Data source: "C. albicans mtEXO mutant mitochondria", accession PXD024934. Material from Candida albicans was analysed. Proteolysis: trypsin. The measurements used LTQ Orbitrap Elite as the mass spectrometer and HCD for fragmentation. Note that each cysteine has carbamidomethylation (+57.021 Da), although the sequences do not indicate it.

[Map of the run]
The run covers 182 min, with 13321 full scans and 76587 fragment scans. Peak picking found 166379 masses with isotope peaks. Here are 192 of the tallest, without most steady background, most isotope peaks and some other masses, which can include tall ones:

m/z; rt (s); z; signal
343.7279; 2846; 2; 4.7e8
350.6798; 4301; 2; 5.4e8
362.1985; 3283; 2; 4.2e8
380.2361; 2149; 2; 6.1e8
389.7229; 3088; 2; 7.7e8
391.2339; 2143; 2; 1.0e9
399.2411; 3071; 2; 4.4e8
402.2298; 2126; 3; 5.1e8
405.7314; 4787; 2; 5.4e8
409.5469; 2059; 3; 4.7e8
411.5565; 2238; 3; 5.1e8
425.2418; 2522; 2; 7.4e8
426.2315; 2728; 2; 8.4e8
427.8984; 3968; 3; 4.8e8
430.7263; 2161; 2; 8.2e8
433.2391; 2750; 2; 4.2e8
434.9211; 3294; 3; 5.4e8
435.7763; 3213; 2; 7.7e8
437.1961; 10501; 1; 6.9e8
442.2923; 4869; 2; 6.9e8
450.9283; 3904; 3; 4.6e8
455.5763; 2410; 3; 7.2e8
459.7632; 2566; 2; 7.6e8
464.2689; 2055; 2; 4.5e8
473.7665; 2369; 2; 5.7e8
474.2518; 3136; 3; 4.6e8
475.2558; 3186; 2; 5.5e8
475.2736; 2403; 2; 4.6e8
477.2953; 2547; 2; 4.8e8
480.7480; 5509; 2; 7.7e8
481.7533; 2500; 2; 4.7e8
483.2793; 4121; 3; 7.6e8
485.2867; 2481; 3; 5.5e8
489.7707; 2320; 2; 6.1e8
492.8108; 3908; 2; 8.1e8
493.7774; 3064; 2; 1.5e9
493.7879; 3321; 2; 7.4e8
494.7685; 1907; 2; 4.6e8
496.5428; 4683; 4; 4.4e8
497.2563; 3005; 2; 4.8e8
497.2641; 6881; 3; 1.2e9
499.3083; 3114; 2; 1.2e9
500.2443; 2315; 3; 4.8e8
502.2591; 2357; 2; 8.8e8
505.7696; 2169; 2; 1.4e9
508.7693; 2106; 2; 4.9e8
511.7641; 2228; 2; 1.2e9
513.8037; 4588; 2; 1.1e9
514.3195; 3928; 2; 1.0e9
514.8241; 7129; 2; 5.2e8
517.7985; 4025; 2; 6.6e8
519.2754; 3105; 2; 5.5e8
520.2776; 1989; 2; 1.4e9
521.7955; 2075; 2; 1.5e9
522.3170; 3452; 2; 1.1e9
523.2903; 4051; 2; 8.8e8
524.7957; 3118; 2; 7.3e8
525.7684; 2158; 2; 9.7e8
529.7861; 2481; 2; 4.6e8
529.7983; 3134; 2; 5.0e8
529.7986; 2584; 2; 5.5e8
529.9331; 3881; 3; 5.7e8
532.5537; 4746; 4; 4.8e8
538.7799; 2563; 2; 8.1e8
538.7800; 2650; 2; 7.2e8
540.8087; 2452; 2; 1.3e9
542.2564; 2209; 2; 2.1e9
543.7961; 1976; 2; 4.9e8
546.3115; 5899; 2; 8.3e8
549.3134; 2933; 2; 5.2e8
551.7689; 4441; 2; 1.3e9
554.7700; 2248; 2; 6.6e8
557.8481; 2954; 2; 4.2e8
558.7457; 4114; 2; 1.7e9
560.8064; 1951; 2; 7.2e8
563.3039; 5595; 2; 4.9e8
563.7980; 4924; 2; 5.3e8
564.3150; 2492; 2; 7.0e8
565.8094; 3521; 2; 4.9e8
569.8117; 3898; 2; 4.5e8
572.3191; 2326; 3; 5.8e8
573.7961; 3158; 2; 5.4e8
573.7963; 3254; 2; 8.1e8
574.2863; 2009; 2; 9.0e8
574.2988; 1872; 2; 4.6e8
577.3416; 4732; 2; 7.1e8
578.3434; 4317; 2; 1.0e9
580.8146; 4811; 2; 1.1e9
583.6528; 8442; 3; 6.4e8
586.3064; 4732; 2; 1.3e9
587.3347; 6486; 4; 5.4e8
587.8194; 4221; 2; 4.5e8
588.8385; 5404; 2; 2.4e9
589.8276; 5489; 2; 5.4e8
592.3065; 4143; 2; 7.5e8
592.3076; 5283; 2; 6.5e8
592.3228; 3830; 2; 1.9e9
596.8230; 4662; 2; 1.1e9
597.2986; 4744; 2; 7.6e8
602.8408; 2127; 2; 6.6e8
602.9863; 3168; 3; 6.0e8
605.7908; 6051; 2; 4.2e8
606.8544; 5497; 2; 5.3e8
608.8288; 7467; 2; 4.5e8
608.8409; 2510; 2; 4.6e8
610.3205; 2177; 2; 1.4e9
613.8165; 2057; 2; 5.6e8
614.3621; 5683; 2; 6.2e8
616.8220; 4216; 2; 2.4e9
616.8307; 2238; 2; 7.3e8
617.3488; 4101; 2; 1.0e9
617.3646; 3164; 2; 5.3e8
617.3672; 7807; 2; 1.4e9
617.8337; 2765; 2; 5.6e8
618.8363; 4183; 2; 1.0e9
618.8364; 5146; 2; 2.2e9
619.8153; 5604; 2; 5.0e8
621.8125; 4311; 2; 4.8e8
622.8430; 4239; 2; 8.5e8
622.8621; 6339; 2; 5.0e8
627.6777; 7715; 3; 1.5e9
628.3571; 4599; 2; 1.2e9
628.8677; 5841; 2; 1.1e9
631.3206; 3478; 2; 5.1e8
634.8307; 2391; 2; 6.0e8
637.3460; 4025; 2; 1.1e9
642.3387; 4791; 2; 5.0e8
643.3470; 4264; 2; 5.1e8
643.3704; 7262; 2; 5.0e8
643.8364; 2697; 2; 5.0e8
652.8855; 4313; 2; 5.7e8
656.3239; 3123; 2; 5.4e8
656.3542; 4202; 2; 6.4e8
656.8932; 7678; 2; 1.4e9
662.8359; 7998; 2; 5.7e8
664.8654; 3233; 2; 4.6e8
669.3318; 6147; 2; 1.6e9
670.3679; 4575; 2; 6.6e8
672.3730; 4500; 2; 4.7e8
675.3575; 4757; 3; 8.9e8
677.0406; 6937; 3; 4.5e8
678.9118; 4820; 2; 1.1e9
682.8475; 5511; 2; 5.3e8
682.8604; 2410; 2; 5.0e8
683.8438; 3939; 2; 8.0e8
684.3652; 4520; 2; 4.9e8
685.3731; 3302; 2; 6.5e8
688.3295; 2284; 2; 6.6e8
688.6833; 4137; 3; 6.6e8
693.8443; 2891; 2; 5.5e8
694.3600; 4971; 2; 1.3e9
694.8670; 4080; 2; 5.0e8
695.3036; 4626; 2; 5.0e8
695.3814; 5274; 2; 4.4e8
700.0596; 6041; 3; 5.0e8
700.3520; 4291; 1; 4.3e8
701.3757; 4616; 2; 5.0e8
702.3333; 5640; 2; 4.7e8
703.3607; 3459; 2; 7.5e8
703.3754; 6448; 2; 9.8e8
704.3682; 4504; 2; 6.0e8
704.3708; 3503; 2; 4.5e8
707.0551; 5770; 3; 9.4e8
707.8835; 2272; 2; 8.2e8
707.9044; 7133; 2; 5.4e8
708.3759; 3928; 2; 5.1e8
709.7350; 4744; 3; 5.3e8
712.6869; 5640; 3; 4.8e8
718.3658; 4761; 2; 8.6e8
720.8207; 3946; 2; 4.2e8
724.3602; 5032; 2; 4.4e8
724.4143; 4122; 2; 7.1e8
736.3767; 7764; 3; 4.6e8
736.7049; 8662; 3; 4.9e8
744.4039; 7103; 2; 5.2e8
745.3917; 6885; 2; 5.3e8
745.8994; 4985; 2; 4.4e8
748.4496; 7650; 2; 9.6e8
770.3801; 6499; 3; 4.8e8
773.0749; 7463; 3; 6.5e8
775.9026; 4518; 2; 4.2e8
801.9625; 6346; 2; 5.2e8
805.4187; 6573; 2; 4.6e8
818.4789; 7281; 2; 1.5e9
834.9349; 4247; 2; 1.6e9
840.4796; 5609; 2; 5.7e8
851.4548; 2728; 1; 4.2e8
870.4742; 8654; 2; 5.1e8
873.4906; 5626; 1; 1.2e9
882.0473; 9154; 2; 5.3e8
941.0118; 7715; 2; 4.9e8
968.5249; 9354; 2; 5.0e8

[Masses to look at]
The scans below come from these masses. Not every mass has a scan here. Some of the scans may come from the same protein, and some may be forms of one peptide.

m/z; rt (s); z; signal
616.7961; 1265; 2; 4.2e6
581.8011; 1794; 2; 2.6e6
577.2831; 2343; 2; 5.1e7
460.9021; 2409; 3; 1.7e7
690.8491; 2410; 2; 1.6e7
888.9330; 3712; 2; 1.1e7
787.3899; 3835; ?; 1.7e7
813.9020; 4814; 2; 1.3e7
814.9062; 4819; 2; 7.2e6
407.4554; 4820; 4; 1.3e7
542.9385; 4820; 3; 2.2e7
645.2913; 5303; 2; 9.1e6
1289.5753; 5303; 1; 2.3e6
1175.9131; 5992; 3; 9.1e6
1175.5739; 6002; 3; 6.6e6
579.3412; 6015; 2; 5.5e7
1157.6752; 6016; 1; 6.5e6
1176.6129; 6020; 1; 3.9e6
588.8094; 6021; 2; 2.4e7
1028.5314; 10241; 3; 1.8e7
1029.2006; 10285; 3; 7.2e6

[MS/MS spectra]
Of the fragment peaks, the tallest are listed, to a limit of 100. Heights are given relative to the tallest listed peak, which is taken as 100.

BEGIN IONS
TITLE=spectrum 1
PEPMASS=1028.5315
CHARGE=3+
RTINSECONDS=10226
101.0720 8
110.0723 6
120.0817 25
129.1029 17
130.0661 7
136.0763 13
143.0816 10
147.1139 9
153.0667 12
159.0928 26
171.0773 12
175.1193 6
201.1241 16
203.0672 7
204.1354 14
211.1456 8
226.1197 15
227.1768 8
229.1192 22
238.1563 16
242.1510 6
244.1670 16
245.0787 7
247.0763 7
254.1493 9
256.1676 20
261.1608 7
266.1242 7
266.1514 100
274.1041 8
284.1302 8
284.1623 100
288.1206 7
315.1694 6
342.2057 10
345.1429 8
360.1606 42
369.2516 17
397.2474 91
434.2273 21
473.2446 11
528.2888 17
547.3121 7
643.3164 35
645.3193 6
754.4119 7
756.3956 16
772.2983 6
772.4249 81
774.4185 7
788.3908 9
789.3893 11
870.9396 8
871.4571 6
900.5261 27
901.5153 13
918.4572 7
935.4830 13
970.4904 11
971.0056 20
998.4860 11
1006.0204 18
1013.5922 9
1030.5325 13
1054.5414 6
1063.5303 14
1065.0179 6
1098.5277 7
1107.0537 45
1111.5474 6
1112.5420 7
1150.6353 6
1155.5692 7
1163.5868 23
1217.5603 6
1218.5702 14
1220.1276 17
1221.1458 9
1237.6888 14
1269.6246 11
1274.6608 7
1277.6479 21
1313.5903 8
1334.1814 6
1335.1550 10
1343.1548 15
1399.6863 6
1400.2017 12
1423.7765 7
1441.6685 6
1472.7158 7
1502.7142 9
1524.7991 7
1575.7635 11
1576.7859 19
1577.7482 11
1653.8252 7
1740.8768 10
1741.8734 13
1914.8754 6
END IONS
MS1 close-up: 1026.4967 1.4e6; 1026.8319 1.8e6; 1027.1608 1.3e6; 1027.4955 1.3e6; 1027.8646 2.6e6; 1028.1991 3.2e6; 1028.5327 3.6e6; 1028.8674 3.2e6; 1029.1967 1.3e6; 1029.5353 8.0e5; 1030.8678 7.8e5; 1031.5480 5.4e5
Rank 1: FPGYLPPVSVNSEDPLFLLYTSGSTGTPK
Certainty: unlikely
Interpreted peaks: Imm-F 120.0817 | y(1)-H2O 129.1029 | Imm-Y 136.0763 | y(1) 147.1139 | y(2) 244.1670 | y(7)-H2O(2+) 315.1694 | b(8) 871.4571 | y(10) 998.4860 | y(20)-H2O(2+) 1054.5414 | y(20)(2+) 1063.5303 | y(21)-NH3(2+) 1098.5277 | y(21)(2+) 1107.0537 | y(11) 1111.5474 | y(11) iso1 1112.5420 | b(14) 1502.7142

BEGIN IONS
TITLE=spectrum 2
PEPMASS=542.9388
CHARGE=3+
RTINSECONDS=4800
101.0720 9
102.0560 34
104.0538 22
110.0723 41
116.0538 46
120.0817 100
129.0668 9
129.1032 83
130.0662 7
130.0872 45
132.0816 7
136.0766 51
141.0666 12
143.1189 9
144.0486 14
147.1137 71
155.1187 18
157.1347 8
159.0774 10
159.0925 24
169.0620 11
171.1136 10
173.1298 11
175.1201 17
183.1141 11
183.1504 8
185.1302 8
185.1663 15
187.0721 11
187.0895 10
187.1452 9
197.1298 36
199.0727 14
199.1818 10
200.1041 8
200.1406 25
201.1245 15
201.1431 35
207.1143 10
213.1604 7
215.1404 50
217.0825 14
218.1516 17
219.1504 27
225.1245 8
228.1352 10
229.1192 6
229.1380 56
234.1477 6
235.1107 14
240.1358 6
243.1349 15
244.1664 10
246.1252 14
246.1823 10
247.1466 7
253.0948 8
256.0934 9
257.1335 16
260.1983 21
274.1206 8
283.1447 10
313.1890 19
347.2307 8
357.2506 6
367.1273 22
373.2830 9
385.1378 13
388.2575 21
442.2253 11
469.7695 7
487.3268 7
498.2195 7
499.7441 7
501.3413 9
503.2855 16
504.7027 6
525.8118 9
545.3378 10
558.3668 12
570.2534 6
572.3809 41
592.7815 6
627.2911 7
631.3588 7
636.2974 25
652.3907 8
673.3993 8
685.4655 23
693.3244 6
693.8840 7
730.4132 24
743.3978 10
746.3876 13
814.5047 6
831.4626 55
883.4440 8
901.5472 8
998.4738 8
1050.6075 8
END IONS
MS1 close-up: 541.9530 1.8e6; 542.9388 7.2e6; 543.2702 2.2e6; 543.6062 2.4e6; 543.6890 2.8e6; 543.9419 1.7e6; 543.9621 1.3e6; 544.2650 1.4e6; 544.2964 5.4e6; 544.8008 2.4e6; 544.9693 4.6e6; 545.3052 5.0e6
Rank 1: ELLSWDHDFHTVK
Certainty: confident
Interpreted peaks: a(1) 102.0560 | Imm-H 110.0723 | Imm-F 120.0817 | y(1)-H2O 129.1032 | y(1)-NH3 130.0872 | y(1) 147.1137 | Imm-W 159.0925 | a(2) 215.1404 | b(2)-H2O 225.1245 | b(2) 243.1349 | y(2) 246.1823 | y(3) 347.2307 | y(7)(2+) 442.2253 | y(8)(2+) 499.7441 | y(9)(2+) 592.7815 | y(10)-H2O(2+) 627.2911 | y(5) 631.3588 | y(10)(2+) 636.2974 | y(6) 746.3876 | y(7) 883.4440 | y(8) 998.4738

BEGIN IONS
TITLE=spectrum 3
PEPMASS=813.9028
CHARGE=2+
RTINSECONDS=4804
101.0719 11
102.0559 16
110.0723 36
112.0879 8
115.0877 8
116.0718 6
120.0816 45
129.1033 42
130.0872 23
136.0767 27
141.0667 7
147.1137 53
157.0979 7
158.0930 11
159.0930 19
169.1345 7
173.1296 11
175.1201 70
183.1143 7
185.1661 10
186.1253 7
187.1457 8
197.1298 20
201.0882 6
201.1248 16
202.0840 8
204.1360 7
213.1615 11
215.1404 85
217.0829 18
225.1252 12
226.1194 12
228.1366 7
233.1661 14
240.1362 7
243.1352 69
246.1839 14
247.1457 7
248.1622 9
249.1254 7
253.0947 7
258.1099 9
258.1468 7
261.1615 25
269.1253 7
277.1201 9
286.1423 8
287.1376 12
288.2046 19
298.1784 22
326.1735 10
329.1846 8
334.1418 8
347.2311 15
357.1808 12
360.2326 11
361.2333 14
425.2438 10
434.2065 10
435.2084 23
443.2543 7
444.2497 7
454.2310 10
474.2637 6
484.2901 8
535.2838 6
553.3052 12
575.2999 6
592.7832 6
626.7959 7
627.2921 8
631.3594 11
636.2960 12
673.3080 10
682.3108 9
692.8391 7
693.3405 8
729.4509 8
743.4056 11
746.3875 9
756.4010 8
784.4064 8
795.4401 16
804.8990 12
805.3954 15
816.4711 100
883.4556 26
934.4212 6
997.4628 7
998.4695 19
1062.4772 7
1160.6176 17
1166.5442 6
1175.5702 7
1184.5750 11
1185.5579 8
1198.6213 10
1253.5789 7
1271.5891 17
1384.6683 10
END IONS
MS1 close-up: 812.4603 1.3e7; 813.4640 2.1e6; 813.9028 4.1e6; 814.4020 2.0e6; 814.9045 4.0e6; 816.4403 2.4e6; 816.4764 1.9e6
Same neutral mass as scan 2, at another charge and at about the same time. Shared peaks include scan 2's y(2), y(3), y(5), y(6), y(7), y(8), y(9)(2+) and y(10)(2+).
Rank 1: ELLSWDHDFHTVK
Certainty: confident
Interpreted peaks: a(1) 102.0559 | Imm-H 110.0723 | Imm-F 120.0816 | y(1)-H2O 129.1033 | y(1)-NH3 130.0872 | y(1) 147.1137 | Imm-W 159.0930 | a(2) 215.1404 | b(2)-H2O 225.1252 | b(2) 243.1352 | y(2) 246.1839 | y(3) 347.2311 | b(4)-H2O 425.2438 | b(4) 443.2543 | y(4) 484.2901 | y(9)(2+) 592.7832 | y(10)-H2O(2+) 627.2921 | y(5) 631.3594 | y(10)(2+) 636.2960 | b(11)-H2O(2+) 682.3108 | y(11)(2+) 692.8391 | y(11)(2+) iso1 693.3405 | y(6) 746.3875 | prec-H2O(2+) 804.8990 | prec-NH3(2+) 805.3954 | y(7) 883.4556 | y(8) 998.4695 | y(9)-H2O 1166.5442 | y(10)-H2O 1253.5789 | y(10) 1271.5891 | y(11) 1384.6683

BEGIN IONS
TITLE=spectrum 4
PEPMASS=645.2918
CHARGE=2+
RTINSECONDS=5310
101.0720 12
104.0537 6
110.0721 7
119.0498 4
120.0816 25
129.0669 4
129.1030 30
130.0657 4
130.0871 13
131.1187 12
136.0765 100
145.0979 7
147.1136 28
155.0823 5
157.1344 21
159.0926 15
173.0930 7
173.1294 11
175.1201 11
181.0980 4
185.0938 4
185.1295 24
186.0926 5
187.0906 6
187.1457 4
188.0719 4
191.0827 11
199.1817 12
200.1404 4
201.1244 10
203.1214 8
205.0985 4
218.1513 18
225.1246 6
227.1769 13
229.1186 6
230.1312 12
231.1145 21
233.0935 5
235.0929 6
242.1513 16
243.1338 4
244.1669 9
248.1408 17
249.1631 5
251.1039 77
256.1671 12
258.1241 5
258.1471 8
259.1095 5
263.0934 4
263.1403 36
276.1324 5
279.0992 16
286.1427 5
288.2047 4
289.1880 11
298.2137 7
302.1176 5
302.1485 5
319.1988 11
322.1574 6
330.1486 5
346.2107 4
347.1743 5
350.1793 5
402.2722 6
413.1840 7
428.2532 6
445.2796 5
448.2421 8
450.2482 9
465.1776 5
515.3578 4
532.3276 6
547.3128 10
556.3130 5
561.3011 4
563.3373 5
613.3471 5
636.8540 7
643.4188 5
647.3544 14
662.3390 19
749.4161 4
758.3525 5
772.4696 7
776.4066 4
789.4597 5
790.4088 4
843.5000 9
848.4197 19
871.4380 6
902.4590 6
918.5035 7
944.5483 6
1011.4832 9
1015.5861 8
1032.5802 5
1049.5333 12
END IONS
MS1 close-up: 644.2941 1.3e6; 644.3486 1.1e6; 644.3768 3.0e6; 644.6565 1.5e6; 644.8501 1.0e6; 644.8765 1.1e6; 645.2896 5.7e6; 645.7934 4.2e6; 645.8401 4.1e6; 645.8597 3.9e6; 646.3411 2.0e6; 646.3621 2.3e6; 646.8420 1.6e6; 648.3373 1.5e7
Rank 1: DYYWDVETAK
Certainty: confident
Interpreted peaks: y(1)-H2O 129.1030 | y(1)-NH3 130.0871 | Imm-Y 136.0765 | y(1) 147.1136 | Imm-W 159.0926 | y(2)-H2O 200.1404 | y(2)-NH3 201.1244 | y(2) 218.1513 | a(2) 251.1039 | b(2) 279.0992 | y(3) 319.1988 | y(4) 448.2421 | internal YWD 465.1776 | y(5) 547.3128 | y(6) 662.3390 | y(7) 848.4197 | y(8) 1011.4832
Apparently also in the isolation window: QFATAEQLLAAK [z=2] - y(3) 289.1880 | b(3) 347.1743 | y(4) 402.2722 | y(5) 515.3578 | y(6) 643.4188 | y(8) 843.5000 | y(9) 944.5483 | y(10) 1015.5861

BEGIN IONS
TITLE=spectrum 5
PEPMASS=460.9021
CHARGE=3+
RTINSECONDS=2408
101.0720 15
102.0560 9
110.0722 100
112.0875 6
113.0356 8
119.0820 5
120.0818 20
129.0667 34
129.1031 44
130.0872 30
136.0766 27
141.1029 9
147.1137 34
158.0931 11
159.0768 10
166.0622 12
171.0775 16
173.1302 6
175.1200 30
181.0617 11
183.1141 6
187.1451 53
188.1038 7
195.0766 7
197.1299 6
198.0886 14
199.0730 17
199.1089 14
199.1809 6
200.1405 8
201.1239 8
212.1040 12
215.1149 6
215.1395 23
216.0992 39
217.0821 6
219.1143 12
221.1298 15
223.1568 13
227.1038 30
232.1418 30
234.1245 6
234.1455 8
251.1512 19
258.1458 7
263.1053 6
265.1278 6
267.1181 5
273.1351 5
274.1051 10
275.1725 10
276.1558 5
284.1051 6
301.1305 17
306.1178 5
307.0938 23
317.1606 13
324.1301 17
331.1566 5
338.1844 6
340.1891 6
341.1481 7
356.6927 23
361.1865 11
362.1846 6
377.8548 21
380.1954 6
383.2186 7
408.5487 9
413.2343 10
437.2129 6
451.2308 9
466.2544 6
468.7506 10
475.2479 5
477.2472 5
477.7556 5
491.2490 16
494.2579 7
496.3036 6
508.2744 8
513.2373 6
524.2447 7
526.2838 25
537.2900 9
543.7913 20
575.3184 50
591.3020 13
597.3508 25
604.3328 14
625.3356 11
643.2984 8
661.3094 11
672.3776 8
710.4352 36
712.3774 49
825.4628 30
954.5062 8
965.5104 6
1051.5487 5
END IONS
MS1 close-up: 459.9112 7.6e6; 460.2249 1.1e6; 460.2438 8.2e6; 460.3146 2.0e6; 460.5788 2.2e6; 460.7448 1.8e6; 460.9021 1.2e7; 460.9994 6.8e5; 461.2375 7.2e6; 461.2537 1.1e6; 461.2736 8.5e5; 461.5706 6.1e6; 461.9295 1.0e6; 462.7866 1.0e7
Rank 1: TNNPEIHLTEGR
Certainty: confident
Interpreted peaks: Imm-E 102.0560 | Imm-H 110.0722 | Imm-R-NH3 112.0875 | y(1)-NH3 158.0931 | y(1) 175.1200 | a(2) 188.1038 | b(2)-H2O 198.0886 | b(2)-NH3 199.0730 | y(2)-NH3 215.1149 | b(2) 216.0992 | y(2) 232.1418 | internal PEI 340.1891 | internal NPE 341.1481 | y(6)(2+) 356.6927 | y(3) 361.1865 | internal EIH-H2O 362.1846 | internal EIH 380.1954 | y(7)(2+) 413.2343 | b(8)-H2O(2+) 451.2308 | y(8)-H2O(2+) 468.7506 | internal PEIH 477.2472 | y(8)(2+) 477.7556 | y(9)(2+) 526.2838 | y(5) 575.3184 | y(6) 712.3774 | y(7) 825.4628 | y(8) 954.5062
Apparently also in the isolation window: DAHISHIISEGAK [z=3] - y(1) 147.1137 | y(3) 275.1725 | b(3) 324.1301 | y(5) 491.2490 | y(6) 604.3328 | b(6) 661.3094

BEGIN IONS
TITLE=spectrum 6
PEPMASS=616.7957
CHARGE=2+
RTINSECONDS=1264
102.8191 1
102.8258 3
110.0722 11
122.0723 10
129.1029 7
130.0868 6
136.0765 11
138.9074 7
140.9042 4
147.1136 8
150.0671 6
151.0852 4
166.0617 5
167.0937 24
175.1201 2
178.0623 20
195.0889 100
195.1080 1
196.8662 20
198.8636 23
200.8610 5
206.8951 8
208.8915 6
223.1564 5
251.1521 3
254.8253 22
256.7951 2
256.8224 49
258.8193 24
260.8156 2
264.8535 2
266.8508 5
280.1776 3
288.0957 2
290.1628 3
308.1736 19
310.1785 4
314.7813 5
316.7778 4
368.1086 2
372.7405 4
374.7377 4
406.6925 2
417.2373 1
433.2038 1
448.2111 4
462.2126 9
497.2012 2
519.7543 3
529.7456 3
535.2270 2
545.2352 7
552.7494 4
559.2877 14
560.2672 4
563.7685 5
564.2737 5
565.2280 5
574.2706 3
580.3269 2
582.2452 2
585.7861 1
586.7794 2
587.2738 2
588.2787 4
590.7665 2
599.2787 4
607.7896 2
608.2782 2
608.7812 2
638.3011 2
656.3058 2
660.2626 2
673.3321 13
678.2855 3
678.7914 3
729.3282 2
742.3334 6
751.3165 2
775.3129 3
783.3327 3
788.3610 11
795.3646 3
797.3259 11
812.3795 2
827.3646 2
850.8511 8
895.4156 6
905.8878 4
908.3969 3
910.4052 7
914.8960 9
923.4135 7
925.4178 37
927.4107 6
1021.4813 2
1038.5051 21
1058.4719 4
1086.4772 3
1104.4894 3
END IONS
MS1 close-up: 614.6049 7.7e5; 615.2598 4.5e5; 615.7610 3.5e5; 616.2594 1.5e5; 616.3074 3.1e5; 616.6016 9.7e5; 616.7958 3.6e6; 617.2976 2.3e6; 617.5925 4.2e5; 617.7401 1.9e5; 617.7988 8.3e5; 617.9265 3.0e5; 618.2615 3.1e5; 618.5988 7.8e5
Rank 1: unknown

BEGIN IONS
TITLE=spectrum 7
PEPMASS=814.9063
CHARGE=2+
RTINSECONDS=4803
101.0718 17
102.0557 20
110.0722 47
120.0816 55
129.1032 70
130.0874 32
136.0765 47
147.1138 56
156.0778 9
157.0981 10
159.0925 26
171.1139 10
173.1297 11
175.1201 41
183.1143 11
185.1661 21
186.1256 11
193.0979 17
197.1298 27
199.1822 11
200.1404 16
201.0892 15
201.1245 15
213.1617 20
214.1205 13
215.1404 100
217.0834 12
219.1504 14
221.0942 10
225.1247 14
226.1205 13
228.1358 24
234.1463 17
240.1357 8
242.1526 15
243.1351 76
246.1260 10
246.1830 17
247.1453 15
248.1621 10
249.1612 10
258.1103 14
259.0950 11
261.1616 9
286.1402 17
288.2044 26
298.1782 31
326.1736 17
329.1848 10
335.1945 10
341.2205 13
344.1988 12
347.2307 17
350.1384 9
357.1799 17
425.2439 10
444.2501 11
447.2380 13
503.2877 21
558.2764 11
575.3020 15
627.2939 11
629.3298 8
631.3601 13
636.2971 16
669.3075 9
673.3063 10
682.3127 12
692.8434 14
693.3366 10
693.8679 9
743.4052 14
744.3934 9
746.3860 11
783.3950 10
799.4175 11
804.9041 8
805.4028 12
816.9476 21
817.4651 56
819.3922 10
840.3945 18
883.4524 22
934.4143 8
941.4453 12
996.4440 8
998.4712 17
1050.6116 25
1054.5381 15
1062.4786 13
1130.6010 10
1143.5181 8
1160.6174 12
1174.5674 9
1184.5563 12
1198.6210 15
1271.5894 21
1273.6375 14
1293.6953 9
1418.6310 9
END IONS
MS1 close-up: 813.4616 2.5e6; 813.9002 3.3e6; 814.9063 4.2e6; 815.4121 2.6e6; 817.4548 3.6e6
Rank 1: ELLSWDHDFHTVK as its M+2 isotope
Certainty: confident
Interpreted peaks: a(1) 102.0557 | Imm-H 110.0722 | Imm-F 120.0816 | y(1)-H2O 129.1032 | y(1)-NH3 130.0874 | y(1) 147.1138 | Imm-W 159.0925 | a(2) 215.1404 | b(2)-H2O 225.1247 | b(2) 243.1351 | y(2) 246.1830 | y(3) 347.2307 | b(4)-H2O 425.2439 | y(10)-H2O(2+) 627.2939 | b(5) 629.3298 | y(5) 631.3601 | y(10)(2+) 636.2971 | b(11)-H2O(2+) 682.3127 | y(11)(2+) 692.8434 | y(6) 746.3860 | prec-H2O(2+) 804.9041 | prec-H2O(2+) iso1 805.4028 | y(7) 883.4524 | b(8) 996.4440 | y(8) 998.4712 | b(9) 1143.5181 | y(9) 1184.5563 | y(10) 1271.5894

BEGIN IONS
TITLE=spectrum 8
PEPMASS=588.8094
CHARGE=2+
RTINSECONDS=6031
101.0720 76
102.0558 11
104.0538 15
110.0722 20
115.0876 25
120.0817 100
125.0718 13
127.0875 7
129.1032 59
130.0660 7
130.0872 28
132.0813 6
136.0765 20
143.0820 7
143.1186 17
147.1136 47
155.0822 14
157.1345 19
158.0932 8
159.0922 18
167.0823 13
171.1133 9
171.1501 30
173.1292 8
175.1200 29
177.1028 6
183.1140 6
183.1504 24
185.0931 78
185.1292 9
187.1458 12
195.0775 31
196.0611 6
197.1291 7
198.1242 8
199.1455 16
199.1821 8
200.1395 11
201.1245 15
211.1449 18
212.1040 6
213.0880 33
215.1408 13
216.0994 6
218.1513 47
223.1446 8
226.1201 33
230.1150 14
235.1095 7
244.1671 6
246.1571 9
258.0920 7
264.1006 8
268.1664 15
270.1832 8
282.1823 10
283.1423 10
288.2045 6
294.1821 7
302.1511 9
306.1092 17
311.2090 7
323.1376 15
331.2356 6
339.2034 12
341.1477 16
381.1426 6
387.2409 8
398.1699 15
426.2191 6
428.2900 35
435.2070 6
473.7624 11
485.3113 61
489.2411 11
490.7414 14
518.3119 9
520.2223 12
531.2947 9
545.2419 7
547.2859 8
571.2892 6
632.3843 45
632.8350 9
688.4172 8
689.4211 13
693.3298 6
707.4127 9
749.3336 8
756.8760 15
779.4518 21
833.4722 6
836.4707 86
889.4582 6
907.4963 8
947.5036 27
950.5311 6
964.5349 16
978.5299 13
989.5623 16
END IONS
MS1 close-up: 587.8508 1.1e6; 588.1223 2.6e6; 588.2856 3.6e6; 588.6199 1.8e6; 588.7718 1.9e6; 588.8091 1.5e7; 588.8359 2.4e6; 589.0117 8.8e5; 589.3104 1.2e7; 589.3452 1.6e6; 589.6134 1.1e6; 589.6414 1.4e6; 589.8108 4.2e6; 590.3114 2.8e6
Rank 1: DPQGFFGPLAK
Certainty: confident
Interpreted peaks: Imm-Q 101.0720 | Imm-F 120.0817 | internal GP-CO 127.0875 | y(1)-H2O 129.1032 | y(1)-NH3 130.0872 | y(1) 147.1136 | internal GP 155.0822 | internal LA-CO 157.1345 | internal PL-CO 183.1504 | a(2) 185.0931 | internal LA 185.1292 | b(2)-H2O 195.0775 | internal PQ-CO 198.1242 | y(2)-H2O 200.1395 | y(2)-NH3 201.1245 | internal PL 211.1449 | b(2) 213.0880 | y(2) 218.1513 | internal PQ 226.1201 | internal GPL 268.1664 | internal PLA 282.1823 | internal PQG 283.1423 | internal FGP 302.1511 | b(3)-H2O 323.1376 | y(3) 331.2356 | internal GPLA 339.2034 | b(3) 341.1477 | b(4)-NH3 381.1426 | b(4) 398.1699 | y(4) 428.2900 | y(5) 485.3113 | y(10)(2+) 531.2947 | b(5) 545.2419 | y(6) 632.3843 | b(7) 749.3336 | y(7) 779.4518 | y(8) 836.4707 | y(9)-NH3 947.5036 | y(9) 964.5349

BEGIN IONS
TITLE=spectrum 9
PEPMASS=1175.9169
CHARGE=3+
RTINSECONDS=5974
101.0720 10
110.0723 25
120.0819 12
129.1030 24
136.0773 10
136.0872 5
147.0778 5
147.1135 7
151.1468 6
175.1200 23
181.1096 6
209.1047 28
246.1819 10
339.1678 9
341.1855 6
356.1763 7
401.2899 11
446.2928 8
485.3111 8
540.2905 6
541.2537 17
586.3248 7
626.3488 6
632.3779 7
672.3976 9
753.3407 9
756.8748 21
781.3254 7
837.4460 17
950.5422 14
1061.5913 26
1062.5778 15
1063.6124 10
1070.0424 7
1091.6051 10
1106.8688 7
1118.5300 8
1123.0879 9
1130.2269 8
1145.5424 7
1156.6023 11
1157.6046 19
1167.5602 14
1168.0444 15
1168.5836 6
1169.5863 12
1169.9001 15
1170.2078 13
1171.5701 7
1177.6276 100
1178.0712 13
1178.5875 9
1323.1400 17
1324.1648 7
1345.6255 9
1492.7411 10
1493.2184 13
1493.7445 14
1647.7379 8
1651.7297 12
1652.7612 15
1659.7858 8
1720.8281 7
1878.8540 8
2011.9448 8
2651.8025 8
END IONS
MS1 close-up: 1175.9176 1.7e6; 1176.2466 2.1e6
Rank 1: HAFANPDKPALICEADDEKDSHILTYGDLLR as its M+1 isotope
Certainty: probable
Interpreted peaks: Imm-H 110.0723 | Imm-F 120.0819 | Imm-Y 136.0773 | y(1) 175.1200 | a(2) 181.1096 | b(2) 209.1047 | internal PDK 341.1855 | b(3) 356.1763 | y(3) 401.2899 | b(5) 541.2537 | b(7) 753.3407 | y(7) 837.4460 | y(8) 950.5422 | y(9) 1063.6124 | prec-H2O(3+) 1169.5863 | prec-NH3(3+) 1169.9001 | y(26)(2+) 1492.7411

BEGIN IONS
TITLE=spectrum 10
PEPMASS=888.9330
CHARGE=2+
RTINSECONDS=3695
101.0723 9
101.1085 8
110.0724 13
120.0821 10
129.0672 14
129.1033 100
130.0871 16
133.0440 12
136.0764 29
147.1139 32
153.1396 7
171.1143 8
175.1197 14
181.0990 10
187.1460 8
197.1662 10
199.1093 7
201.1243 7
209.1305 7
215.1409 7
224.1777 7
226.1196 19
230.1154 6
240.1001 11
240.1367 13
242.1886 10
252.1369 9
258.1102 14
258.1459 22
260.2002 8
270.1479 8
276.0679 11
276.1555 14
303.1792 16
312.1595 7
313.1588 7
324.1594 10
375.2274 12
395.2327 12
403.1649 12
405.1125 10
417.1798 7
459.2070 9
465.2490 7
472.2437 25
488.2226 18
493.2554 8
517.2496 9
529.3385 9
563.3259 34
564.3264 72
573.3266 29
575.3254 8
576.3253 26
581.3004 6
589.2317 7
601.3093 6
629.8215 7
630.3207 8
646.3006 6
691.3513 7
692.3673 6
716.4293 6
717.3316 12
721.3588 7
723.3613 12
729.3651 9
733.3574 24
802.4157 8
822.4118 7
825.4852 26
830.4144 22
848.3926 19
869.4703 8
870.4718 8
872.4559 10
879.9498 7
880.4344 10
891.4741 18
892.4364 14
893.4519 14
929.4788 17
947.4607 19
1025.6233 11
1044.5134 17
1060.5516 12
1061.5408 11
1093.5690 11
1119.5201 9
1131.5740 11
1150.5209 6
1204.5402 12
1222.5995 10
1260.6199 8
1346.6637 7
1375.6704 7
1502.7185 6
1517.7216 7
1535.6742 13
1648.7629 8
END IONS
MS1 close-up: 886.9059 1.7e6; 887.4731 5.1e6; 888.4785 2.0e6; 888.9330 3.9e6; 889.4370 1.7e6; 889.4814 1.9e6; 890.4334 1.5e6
Rank 1: KLCDEALVDCPTVEK
Certainty: confident
Interpreted peaks: a(1) 101.1085 | y(1)-H2O 129.1033 | y(1)-NH3 130.0871 | Imm-C(cam) 133.0440 | y(1) 147.1139 | b(2)-H2O 224.1777 | b(2) 242.1886 | y(2)-H2O 258.1459 | y(2) 276.1555 | y(3) 375.2274 | internal CDE 405.1125 | b(8)(2+) 465.2490 | internal LVDC 488.2226 | b(4) 517.2496 | y(5) 573.3266 | b(5) 646.3006 | b(6) 717.3316 | y(6) 733.3574 | a(7) 802.4157 | b(7) 830.4144 | y(7) 848.3926 | prec-NH3(2+) 880.4344 | b(8) 929.4788 | y(8) 947.4607 | b(9) 1044.5134 | y(9) 1060.5516 | y(10) 1131.5740 | b(10) 1204.5402 | y(11) 1260.6199 | y(12) 1375.6704 | y(13) 1535.6742 | y(14) 1648.7629

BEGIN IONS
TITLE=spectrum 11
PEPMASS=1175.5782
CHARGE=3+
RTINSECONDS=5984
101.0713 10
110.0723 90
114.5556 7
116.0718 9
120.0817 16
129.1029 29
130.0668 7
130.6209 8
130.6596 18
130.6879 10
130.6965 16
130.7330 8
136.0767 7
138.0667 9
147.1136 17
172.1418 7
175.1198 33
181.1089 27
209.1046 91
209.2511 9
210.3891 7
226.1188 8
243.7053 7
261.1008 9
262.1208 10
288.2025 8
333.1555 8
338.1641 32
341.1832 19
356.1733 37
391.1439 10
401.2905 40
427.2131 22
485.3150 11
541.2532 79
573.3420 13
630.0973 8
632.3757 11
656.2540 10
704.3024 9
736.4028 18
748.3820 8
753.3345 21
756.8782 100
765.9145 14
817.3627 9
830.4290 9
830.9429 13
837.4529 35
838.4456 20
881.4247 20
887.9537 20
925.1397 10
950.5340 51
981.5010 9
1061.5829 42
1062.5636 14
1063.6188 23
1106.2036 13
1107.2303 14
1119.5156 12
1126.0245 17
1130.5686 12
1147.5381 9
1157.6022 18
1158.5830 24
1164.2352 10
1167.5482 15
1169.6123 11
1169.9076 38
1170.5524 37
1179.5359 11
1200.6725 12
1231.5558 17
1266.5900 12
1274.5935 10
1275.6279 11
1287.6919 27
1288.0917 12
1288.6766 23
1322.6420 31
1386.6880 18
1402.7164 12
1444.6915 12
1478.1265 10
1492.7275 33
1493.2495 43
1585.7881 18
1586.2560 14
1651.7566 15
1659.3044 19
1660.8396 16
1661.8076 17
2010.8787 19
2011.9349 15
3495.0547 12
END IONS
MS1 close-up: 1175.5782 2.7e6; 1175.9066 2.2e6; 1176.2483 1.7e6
Rank 1: HAFANPDKPALICEADDEKDSHILTYGDLLR
Certainty: confident
Interpreted peaks: Imm-H 110.0723 | Imm-F 120.0817 | Imm-Y 136.0767 | y(1) 175.1198 | a(2) 181.1089 | b(2) 209.1046 | b(5)-H2O(2+) 262.1208 | y(2) 288.2025 | internal FAN 333.1555 | b(3)-H2O 338.1641 | internal PDK 341.1832 | b(3) 356.1733 | y(3) 401.2905 | b(4) 427.2131 | b(5) 541.2532 | y(5) 573.3420 | y(6) 736.4028 | b(7) 753.3345 | y(13)(2+) 765.9145 | y(14)(2+) 830.4290 | y(7) 837.4529 | b(8) 881.4247 | y(15)(2+) 887.9537 | y(8) 950.5340 | y(9) 1063.6188 | b(20)(2+) 1119.5156 | prec-NH3(3+) 1169.9076 | y(10) 1200.6725 | b(22)(2+) 1231.5558 | y(11) 1287.6919 | b(23)(2+) 1288.0917 | y(23)(2+) 1322.6420 | y(24)(2+) 1386.6880 | y(12) 1402.7164 | y(26)(2+) 1492.7275

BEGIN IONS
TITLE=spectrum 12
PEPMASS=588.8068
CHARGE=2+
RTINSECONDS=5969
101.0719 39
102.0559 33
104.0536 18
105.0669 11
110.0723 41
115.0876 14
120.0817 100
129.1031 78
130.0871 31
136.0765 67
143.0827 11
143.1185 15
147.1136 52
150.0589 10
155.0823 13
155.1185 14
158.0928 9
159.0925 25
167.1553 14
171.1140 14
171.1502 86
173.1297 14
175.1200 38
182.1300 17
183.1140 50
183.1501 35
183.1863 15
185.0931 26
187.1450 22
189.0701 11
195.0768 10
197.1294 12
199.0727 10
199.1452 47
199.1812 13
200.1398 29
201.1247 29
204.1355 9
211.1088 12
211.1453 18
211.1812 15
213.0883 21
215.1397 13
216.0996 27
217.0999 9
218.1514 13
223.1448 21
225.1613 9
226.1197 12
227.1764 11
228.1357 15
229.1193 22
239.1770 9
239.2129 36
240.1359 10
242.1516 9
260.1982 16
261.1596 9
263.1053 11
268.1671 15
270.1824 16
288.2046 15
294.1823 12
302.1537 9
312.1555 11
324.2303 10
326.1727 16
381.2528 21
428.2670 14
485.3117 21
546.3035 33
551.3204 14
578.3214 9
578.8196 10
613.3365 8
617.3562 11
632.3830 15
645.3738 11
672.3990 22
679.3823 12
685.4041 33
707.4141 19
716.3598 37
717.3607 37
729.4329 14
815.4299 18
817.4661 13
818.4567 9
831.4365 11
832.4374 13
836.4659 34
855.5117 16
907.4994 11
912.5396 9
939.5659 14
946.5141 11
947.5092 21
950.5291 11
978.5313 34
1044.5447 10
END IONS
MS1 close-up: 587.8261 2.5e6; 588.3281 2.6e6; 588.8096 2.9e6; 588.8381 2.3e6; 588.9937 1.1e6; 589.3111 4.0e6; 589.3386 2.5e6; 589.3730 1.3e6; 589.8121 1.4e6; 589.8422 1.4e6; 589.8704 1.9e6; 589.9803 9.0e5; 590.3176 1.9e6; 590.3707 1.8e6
Same precursor as scan 8. The peaks in common include that scan's b(2), y(1), y(2), y(5), y(6) and y(8).
Rank 1: DPQGFFGPLAK
Certainty: confident
Interpreted peaks: Imm-Q 101.0719 | Imm-F 120.0817 | y(1)-H2O 129.1031 | y(1)-NH3 130.0871 | y(1) 147.1136 | a(2) 185.0931 | b(2)-H2O 195.0768 | y(2)-H2O 200.1398 | y(2)-NH3 201.1247 | b(2) 213.0883 | y(2) 218.1514 | y(5) 485.3117 | y(6) 632.3830 | y(8) 836.4659 | y(9)-NH3 947.5092
Apparently also in the isolation window: VVAAEGVGSLFK [z=2] - b(2) 199.1452 | b(3) 270.1824 | y(2) 294.1823 | y(5) 551.3204 | y(7) 707.4141 | y(9) 907.4994 | y(10) 978.5313

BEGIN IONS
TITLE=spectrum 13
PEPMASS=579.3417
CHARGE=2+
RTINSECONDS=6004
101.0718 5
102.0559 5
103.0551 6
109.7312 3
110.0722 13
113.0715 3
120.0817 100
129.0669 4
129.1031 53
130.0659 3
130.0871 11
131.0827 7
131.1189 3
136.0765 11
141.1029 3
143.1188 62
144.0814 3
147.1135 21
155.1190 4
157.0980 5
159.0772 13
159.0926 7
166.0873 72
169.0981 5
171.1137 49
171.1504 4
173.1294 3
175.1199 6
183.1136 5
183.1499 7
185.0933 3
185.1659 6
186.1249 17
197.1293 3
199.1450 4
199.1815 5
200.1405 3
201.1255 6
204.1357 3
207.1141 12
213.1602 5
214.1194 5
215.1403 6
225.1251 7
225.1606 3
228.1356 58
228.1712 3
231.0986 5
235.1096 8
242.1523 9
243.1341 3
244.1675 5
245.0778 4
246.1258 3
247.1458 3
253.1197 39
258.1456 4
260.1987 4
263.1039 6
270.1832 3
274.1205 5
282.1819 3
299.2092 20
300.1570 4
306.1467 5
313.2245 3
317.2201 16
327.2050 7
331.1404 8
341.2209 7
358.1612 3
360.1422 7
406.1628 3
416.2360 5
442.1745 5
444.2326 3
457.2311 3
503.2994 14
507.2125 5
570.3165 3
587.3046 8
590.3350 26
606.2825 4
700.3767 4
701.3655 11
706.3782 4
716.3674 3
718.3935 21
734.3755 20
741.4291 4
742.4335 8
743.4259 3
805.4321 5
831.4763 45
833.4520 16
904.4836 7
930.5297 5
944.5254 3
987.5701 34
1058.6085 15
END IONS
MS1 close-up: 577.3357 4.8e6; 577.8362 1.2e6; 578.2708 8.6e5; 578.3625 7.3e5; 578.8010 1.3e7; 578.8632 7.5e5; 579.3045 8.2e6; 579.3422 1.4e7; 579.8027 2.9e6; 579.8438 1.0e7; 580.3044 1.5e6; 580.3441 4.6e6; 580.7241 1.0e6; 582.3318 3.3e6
Rank 1: VAGVLQSWGIK
Certainty: confident
Interpreted peaks: Imm-Q 101.0718 | y(1)-H2O 129.1031 | y(1)-NH3 130.0871 | a(2) 143.1188 | y(1) 147.1135 | Imm-W 159.0926 | b(2) 171.1137 | a(3) 200.1405 | b(3) 228.1356 | y(2) 260.1987 | internal GVL 270.1832 | y(3)-H2O 299.2092 | y(3) 317.2201 | b(4) 327.2050 | internal SWG 331.1404 | internal VLQ 341.2209 | y(4) 503.2994 | y(5) 590.3350 | y(6)-H2O 700.3767 | y(6)-NH3 701.3655 | y(6) 718.3935 | y(7) 831.4763 | y(9) 987.5701 | y(10) 1058.6085

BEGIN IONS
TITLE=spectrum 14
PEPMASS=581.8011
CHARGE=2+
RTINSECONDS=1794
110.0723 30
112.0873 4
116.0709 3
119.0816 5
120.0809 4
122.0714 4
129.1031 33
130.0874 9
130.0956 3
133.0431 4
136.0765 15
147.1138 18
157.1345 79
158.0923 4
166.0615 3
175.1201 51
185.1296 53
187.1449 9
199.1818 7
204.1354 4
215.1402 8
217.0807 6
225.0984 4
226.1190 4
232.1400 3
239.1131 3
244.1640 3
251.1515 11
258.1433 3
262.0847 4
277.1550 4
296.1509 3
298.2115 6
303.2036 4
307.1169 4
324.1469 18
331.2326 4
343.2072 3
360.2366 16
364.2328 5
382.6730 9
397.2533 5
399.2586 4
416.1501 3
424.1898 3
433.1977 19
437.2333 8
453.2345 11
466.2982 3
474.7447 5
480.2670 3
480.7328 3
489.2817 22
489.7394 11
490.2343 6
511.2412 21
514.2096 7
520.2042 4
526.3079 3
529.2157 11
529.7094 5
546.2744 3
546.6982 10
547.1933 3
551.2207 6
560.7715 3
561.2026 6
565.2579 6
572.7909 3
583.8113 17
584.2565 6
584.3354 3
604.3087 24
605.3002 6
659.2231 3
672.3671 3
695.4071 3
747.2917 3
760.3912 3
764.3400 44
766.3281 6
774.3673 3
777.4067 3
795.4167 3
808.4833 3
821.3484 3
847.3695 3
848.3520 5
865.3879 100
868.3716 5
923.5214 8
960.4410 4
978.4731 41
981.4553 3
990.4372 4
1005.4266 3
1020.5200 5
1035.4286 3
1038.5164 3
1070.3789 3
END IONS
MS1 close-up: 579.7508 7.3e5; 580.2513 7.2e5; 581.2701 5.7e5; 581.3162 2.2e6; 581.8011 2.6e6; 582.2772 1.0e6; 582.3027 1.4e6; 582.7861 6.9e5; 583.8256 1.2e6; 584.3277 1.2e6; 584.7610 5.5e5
Rank 1: ALITCDEGKR
Certainty: confident
Interpreted peaks: Imm-R-NH3 112.0873 | Imm-C(cam) 133.0431 | a(2) 157.1345 | y(1)-NH3 158.0923 | y(1) 175.1201 | b(2) 185.1296 | internal IT-CO 187.1449 | internal IT 215.1402 | internal TC 262.0847 | b(3) 298.2115 | y(3)-NH3 343.2072 | y(3) 360.2366 | y(6)(2+) 382.6730 | b(4) 399.2586 | y(7)-H2O(2+) 424.1898 | y(7)(2+) 433.1977 | y(8)-H2O(2+) 480.7328 | y(4) 489.2817 | y(8)(2+) 489.7394 | prec-H2O(2+) 572.7909 | y(5) 604.3087 | y(6) 764.3400 | y(7)-H2O 847.3695 | y(7) 865.3879 | y(8) 978.4731

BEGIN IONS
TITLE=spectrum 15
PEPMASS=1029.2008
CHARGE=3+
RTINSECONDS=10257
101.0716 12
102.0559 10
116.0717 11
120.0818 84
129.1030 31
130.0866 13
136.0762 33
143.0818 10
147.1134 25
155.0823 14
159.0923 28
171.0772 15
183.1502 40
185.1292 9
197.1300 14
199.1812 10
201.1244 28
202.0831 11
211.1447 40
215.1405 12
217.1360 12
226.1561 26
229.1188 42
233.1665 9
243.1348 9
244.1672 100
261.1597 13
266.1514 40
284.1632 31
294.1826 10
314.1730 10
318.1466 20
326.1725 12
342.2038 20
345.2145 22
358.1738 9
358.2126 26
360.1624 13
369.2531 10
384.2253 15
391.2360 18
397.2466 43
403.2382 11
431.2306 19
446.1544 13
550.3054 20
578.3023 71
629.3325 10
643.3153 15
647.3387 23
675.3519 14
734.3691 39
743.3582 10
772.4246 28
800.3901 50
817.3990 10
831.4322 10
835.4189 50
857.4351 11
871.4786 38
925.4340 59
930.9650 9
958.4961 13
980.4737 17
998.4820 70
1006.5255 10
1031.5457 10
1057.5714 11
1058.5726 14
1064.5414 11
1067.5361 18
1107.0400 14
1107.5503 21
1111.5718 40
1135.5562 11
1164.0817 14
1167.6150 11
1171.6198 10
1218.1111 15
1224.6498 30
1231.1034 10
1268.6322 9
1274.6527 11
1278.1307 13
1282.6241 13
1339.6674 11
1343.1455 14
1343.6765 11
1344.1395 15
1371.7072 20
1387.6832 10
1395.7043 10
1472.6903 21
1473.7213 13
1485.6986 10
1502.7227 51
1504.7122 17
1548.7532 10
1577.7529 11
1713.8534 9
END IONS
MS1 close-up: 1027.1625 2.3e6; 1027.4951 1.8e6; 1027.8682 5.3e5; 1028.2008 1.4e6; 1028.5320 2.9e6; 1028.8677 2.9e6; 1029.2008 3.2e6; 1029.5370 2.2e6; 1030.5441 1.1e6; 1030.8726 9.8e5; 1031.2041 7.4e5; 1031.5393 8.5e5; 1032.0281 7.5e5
Rank 1: FPGYLPPVSVNSEDPLFLLYTSGSTGTPK as its M+2 isotope
Certainty: confident
Interpreted peaks: Imm-E 102.0559 | Imm-F 120.0818 | y(1)-H2O 129.1030 | y(1)-NH3 130.0866 | Imm-Y 136.0762 | y(1) 147.1134 | internal PG 155.0823 | internal LP-CO 183.1502 | internal PV 197.1300 | internal NS 202.0831 | internal LP 211.1447 | a(2) 217.1360 | y(2)-H2O 226.1561 | internal LF-CO 233.1665 | y(2) 244.1672 | internal LF 261.1597 | internal PVS-H2O 266.1514 | internal PVS 284.1632 | internal PPV 294.1826 | internal PGY 318.1466 | internal DPL 326.1725 | y(3) 345.2145 | internal PLF 358.2126 | y(4)-H2O 384.2253 | internal PGYL 431.2306 | internal NSED 446.1544 | a(5) 550.3054 | b(5) 578.3023 | y(7)-H2O 629.3325 | y(7) 647.3387 | b(6) 675.3519 | y(8) 734.3691 | y(9)-H2O 817.3990 | y(9) 835.4189 | b(8) 871.4786 | b(9) 958.4961 | y(10)-H2O 980.4737 | y(10) 998.4820 | b(10) 1057.5714 | b(10) iso1 1058.5726 | y(11) 1111.5718 | b(11) 1171.6198 | y(12) 1224.6498 | y(13) 1371.7072 | b(13) 1387.6832 | b(14)-NH3 1485.6986 | b(14) 1502.7227

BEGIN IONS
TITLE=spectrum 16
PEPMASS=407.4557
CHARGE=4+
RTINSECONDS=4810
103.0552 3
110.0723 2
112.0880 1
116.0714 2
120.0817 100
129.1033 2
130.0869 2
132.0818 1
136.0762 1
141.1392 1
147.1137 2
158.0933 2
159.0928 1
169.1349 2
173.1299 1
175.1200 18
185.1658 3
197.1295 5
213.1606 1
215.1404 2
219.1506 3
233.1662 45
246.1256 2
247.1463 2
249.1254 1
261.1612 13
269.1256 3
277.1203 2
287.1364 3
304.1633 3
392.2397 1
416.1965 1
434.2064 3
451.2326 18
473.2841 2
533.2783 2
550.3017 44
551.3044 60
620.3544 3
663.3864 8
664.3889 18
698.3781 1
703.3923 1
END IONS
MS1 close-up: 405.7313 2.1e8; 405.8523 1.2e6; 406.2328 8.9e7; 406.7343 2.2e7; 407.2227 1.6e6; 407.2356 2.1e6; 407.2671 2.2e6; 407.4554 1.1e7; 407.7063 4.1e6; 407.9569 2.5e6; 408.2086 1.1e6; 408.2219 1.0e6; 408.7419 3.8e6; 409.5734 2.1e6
Rank 1: ELLSWDHDFHTVK
Certainty: possible
Interpreted peaks: Imm-H 110.0723 | Imm-F 120.0817 | y(1)-H2O 129.1033 | y(1)-NH3 130.0869 | y(1) 147.1137 | Imm-W 159.0928 | a(2) 215.1404

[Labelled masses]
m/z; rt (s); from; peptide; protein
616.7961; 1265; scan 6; unassigned; -
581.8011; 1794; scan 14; ALITCDEGKR; ACS2
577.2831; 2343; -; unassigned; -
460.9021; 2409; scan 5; TNNPEIHLTEGR; ACS2
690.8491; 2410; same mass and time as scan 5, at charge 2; TNNPEIHLTEGR; ACS2
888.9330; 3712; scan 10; KLCDEALVDCPTVEK; ACS2
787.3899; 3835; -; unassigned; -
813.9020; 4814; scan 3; ELLSWDHDFHTVK; ACS2
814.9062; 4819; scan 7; ELLSWDHDFHTVK as its M+2 isotope; ACS2
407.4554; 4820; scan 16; ELLSWDHDFHTVK (uncertain); ACS2, if the peptide is right
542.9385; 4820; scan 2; ELLSWDHDFHTVK; ACS2
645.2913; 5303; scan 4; DYYWDVETAK; ACS2
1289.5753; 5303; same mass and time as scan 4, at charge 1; DYYWDVETAK; ACS2
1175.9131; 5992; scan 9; HAFANPDKPALICEADDEKDSHILTYGDLLR as its M+1 isotope; ACS2
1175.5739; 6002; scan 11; HAFANPDKPALICEADDEKDSHILTYGDLLR; ACS2
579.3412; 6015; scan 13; VAGVLQSWGIK; ACS2
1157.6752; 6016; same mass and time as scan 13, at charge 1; VAGVLQSWGIK; ACS2
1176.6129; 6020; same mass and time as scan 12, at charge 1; DPQGFFGPLAK; ACS2
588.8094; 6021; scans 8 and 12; DPQGFFGPLAK; ACS2
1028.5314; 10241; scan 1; FPGYLPPVSVNSEDPLFLLYTSGSTGTPK (only a guess); ACS2, if the peptide is right
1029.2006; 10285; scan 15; FPGYLPPVSVNSEDPLFLLYTSGSTGTPK as its M+2 isotope; ACS2

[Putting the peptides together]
- Scans 2, 3, 4, 5, 7, 8, 9, 10, 11, 12, 13, 14 and 15: 9 peptides of Acetyl-coenzyme A synthetase 2 (ACS2, Q8NJN3). These scans cover residues 51-74, 101-131, 136-146, 198-207, 216-230 and 237-287 of its 671 residues. Scans 1 and 16 may belong here too.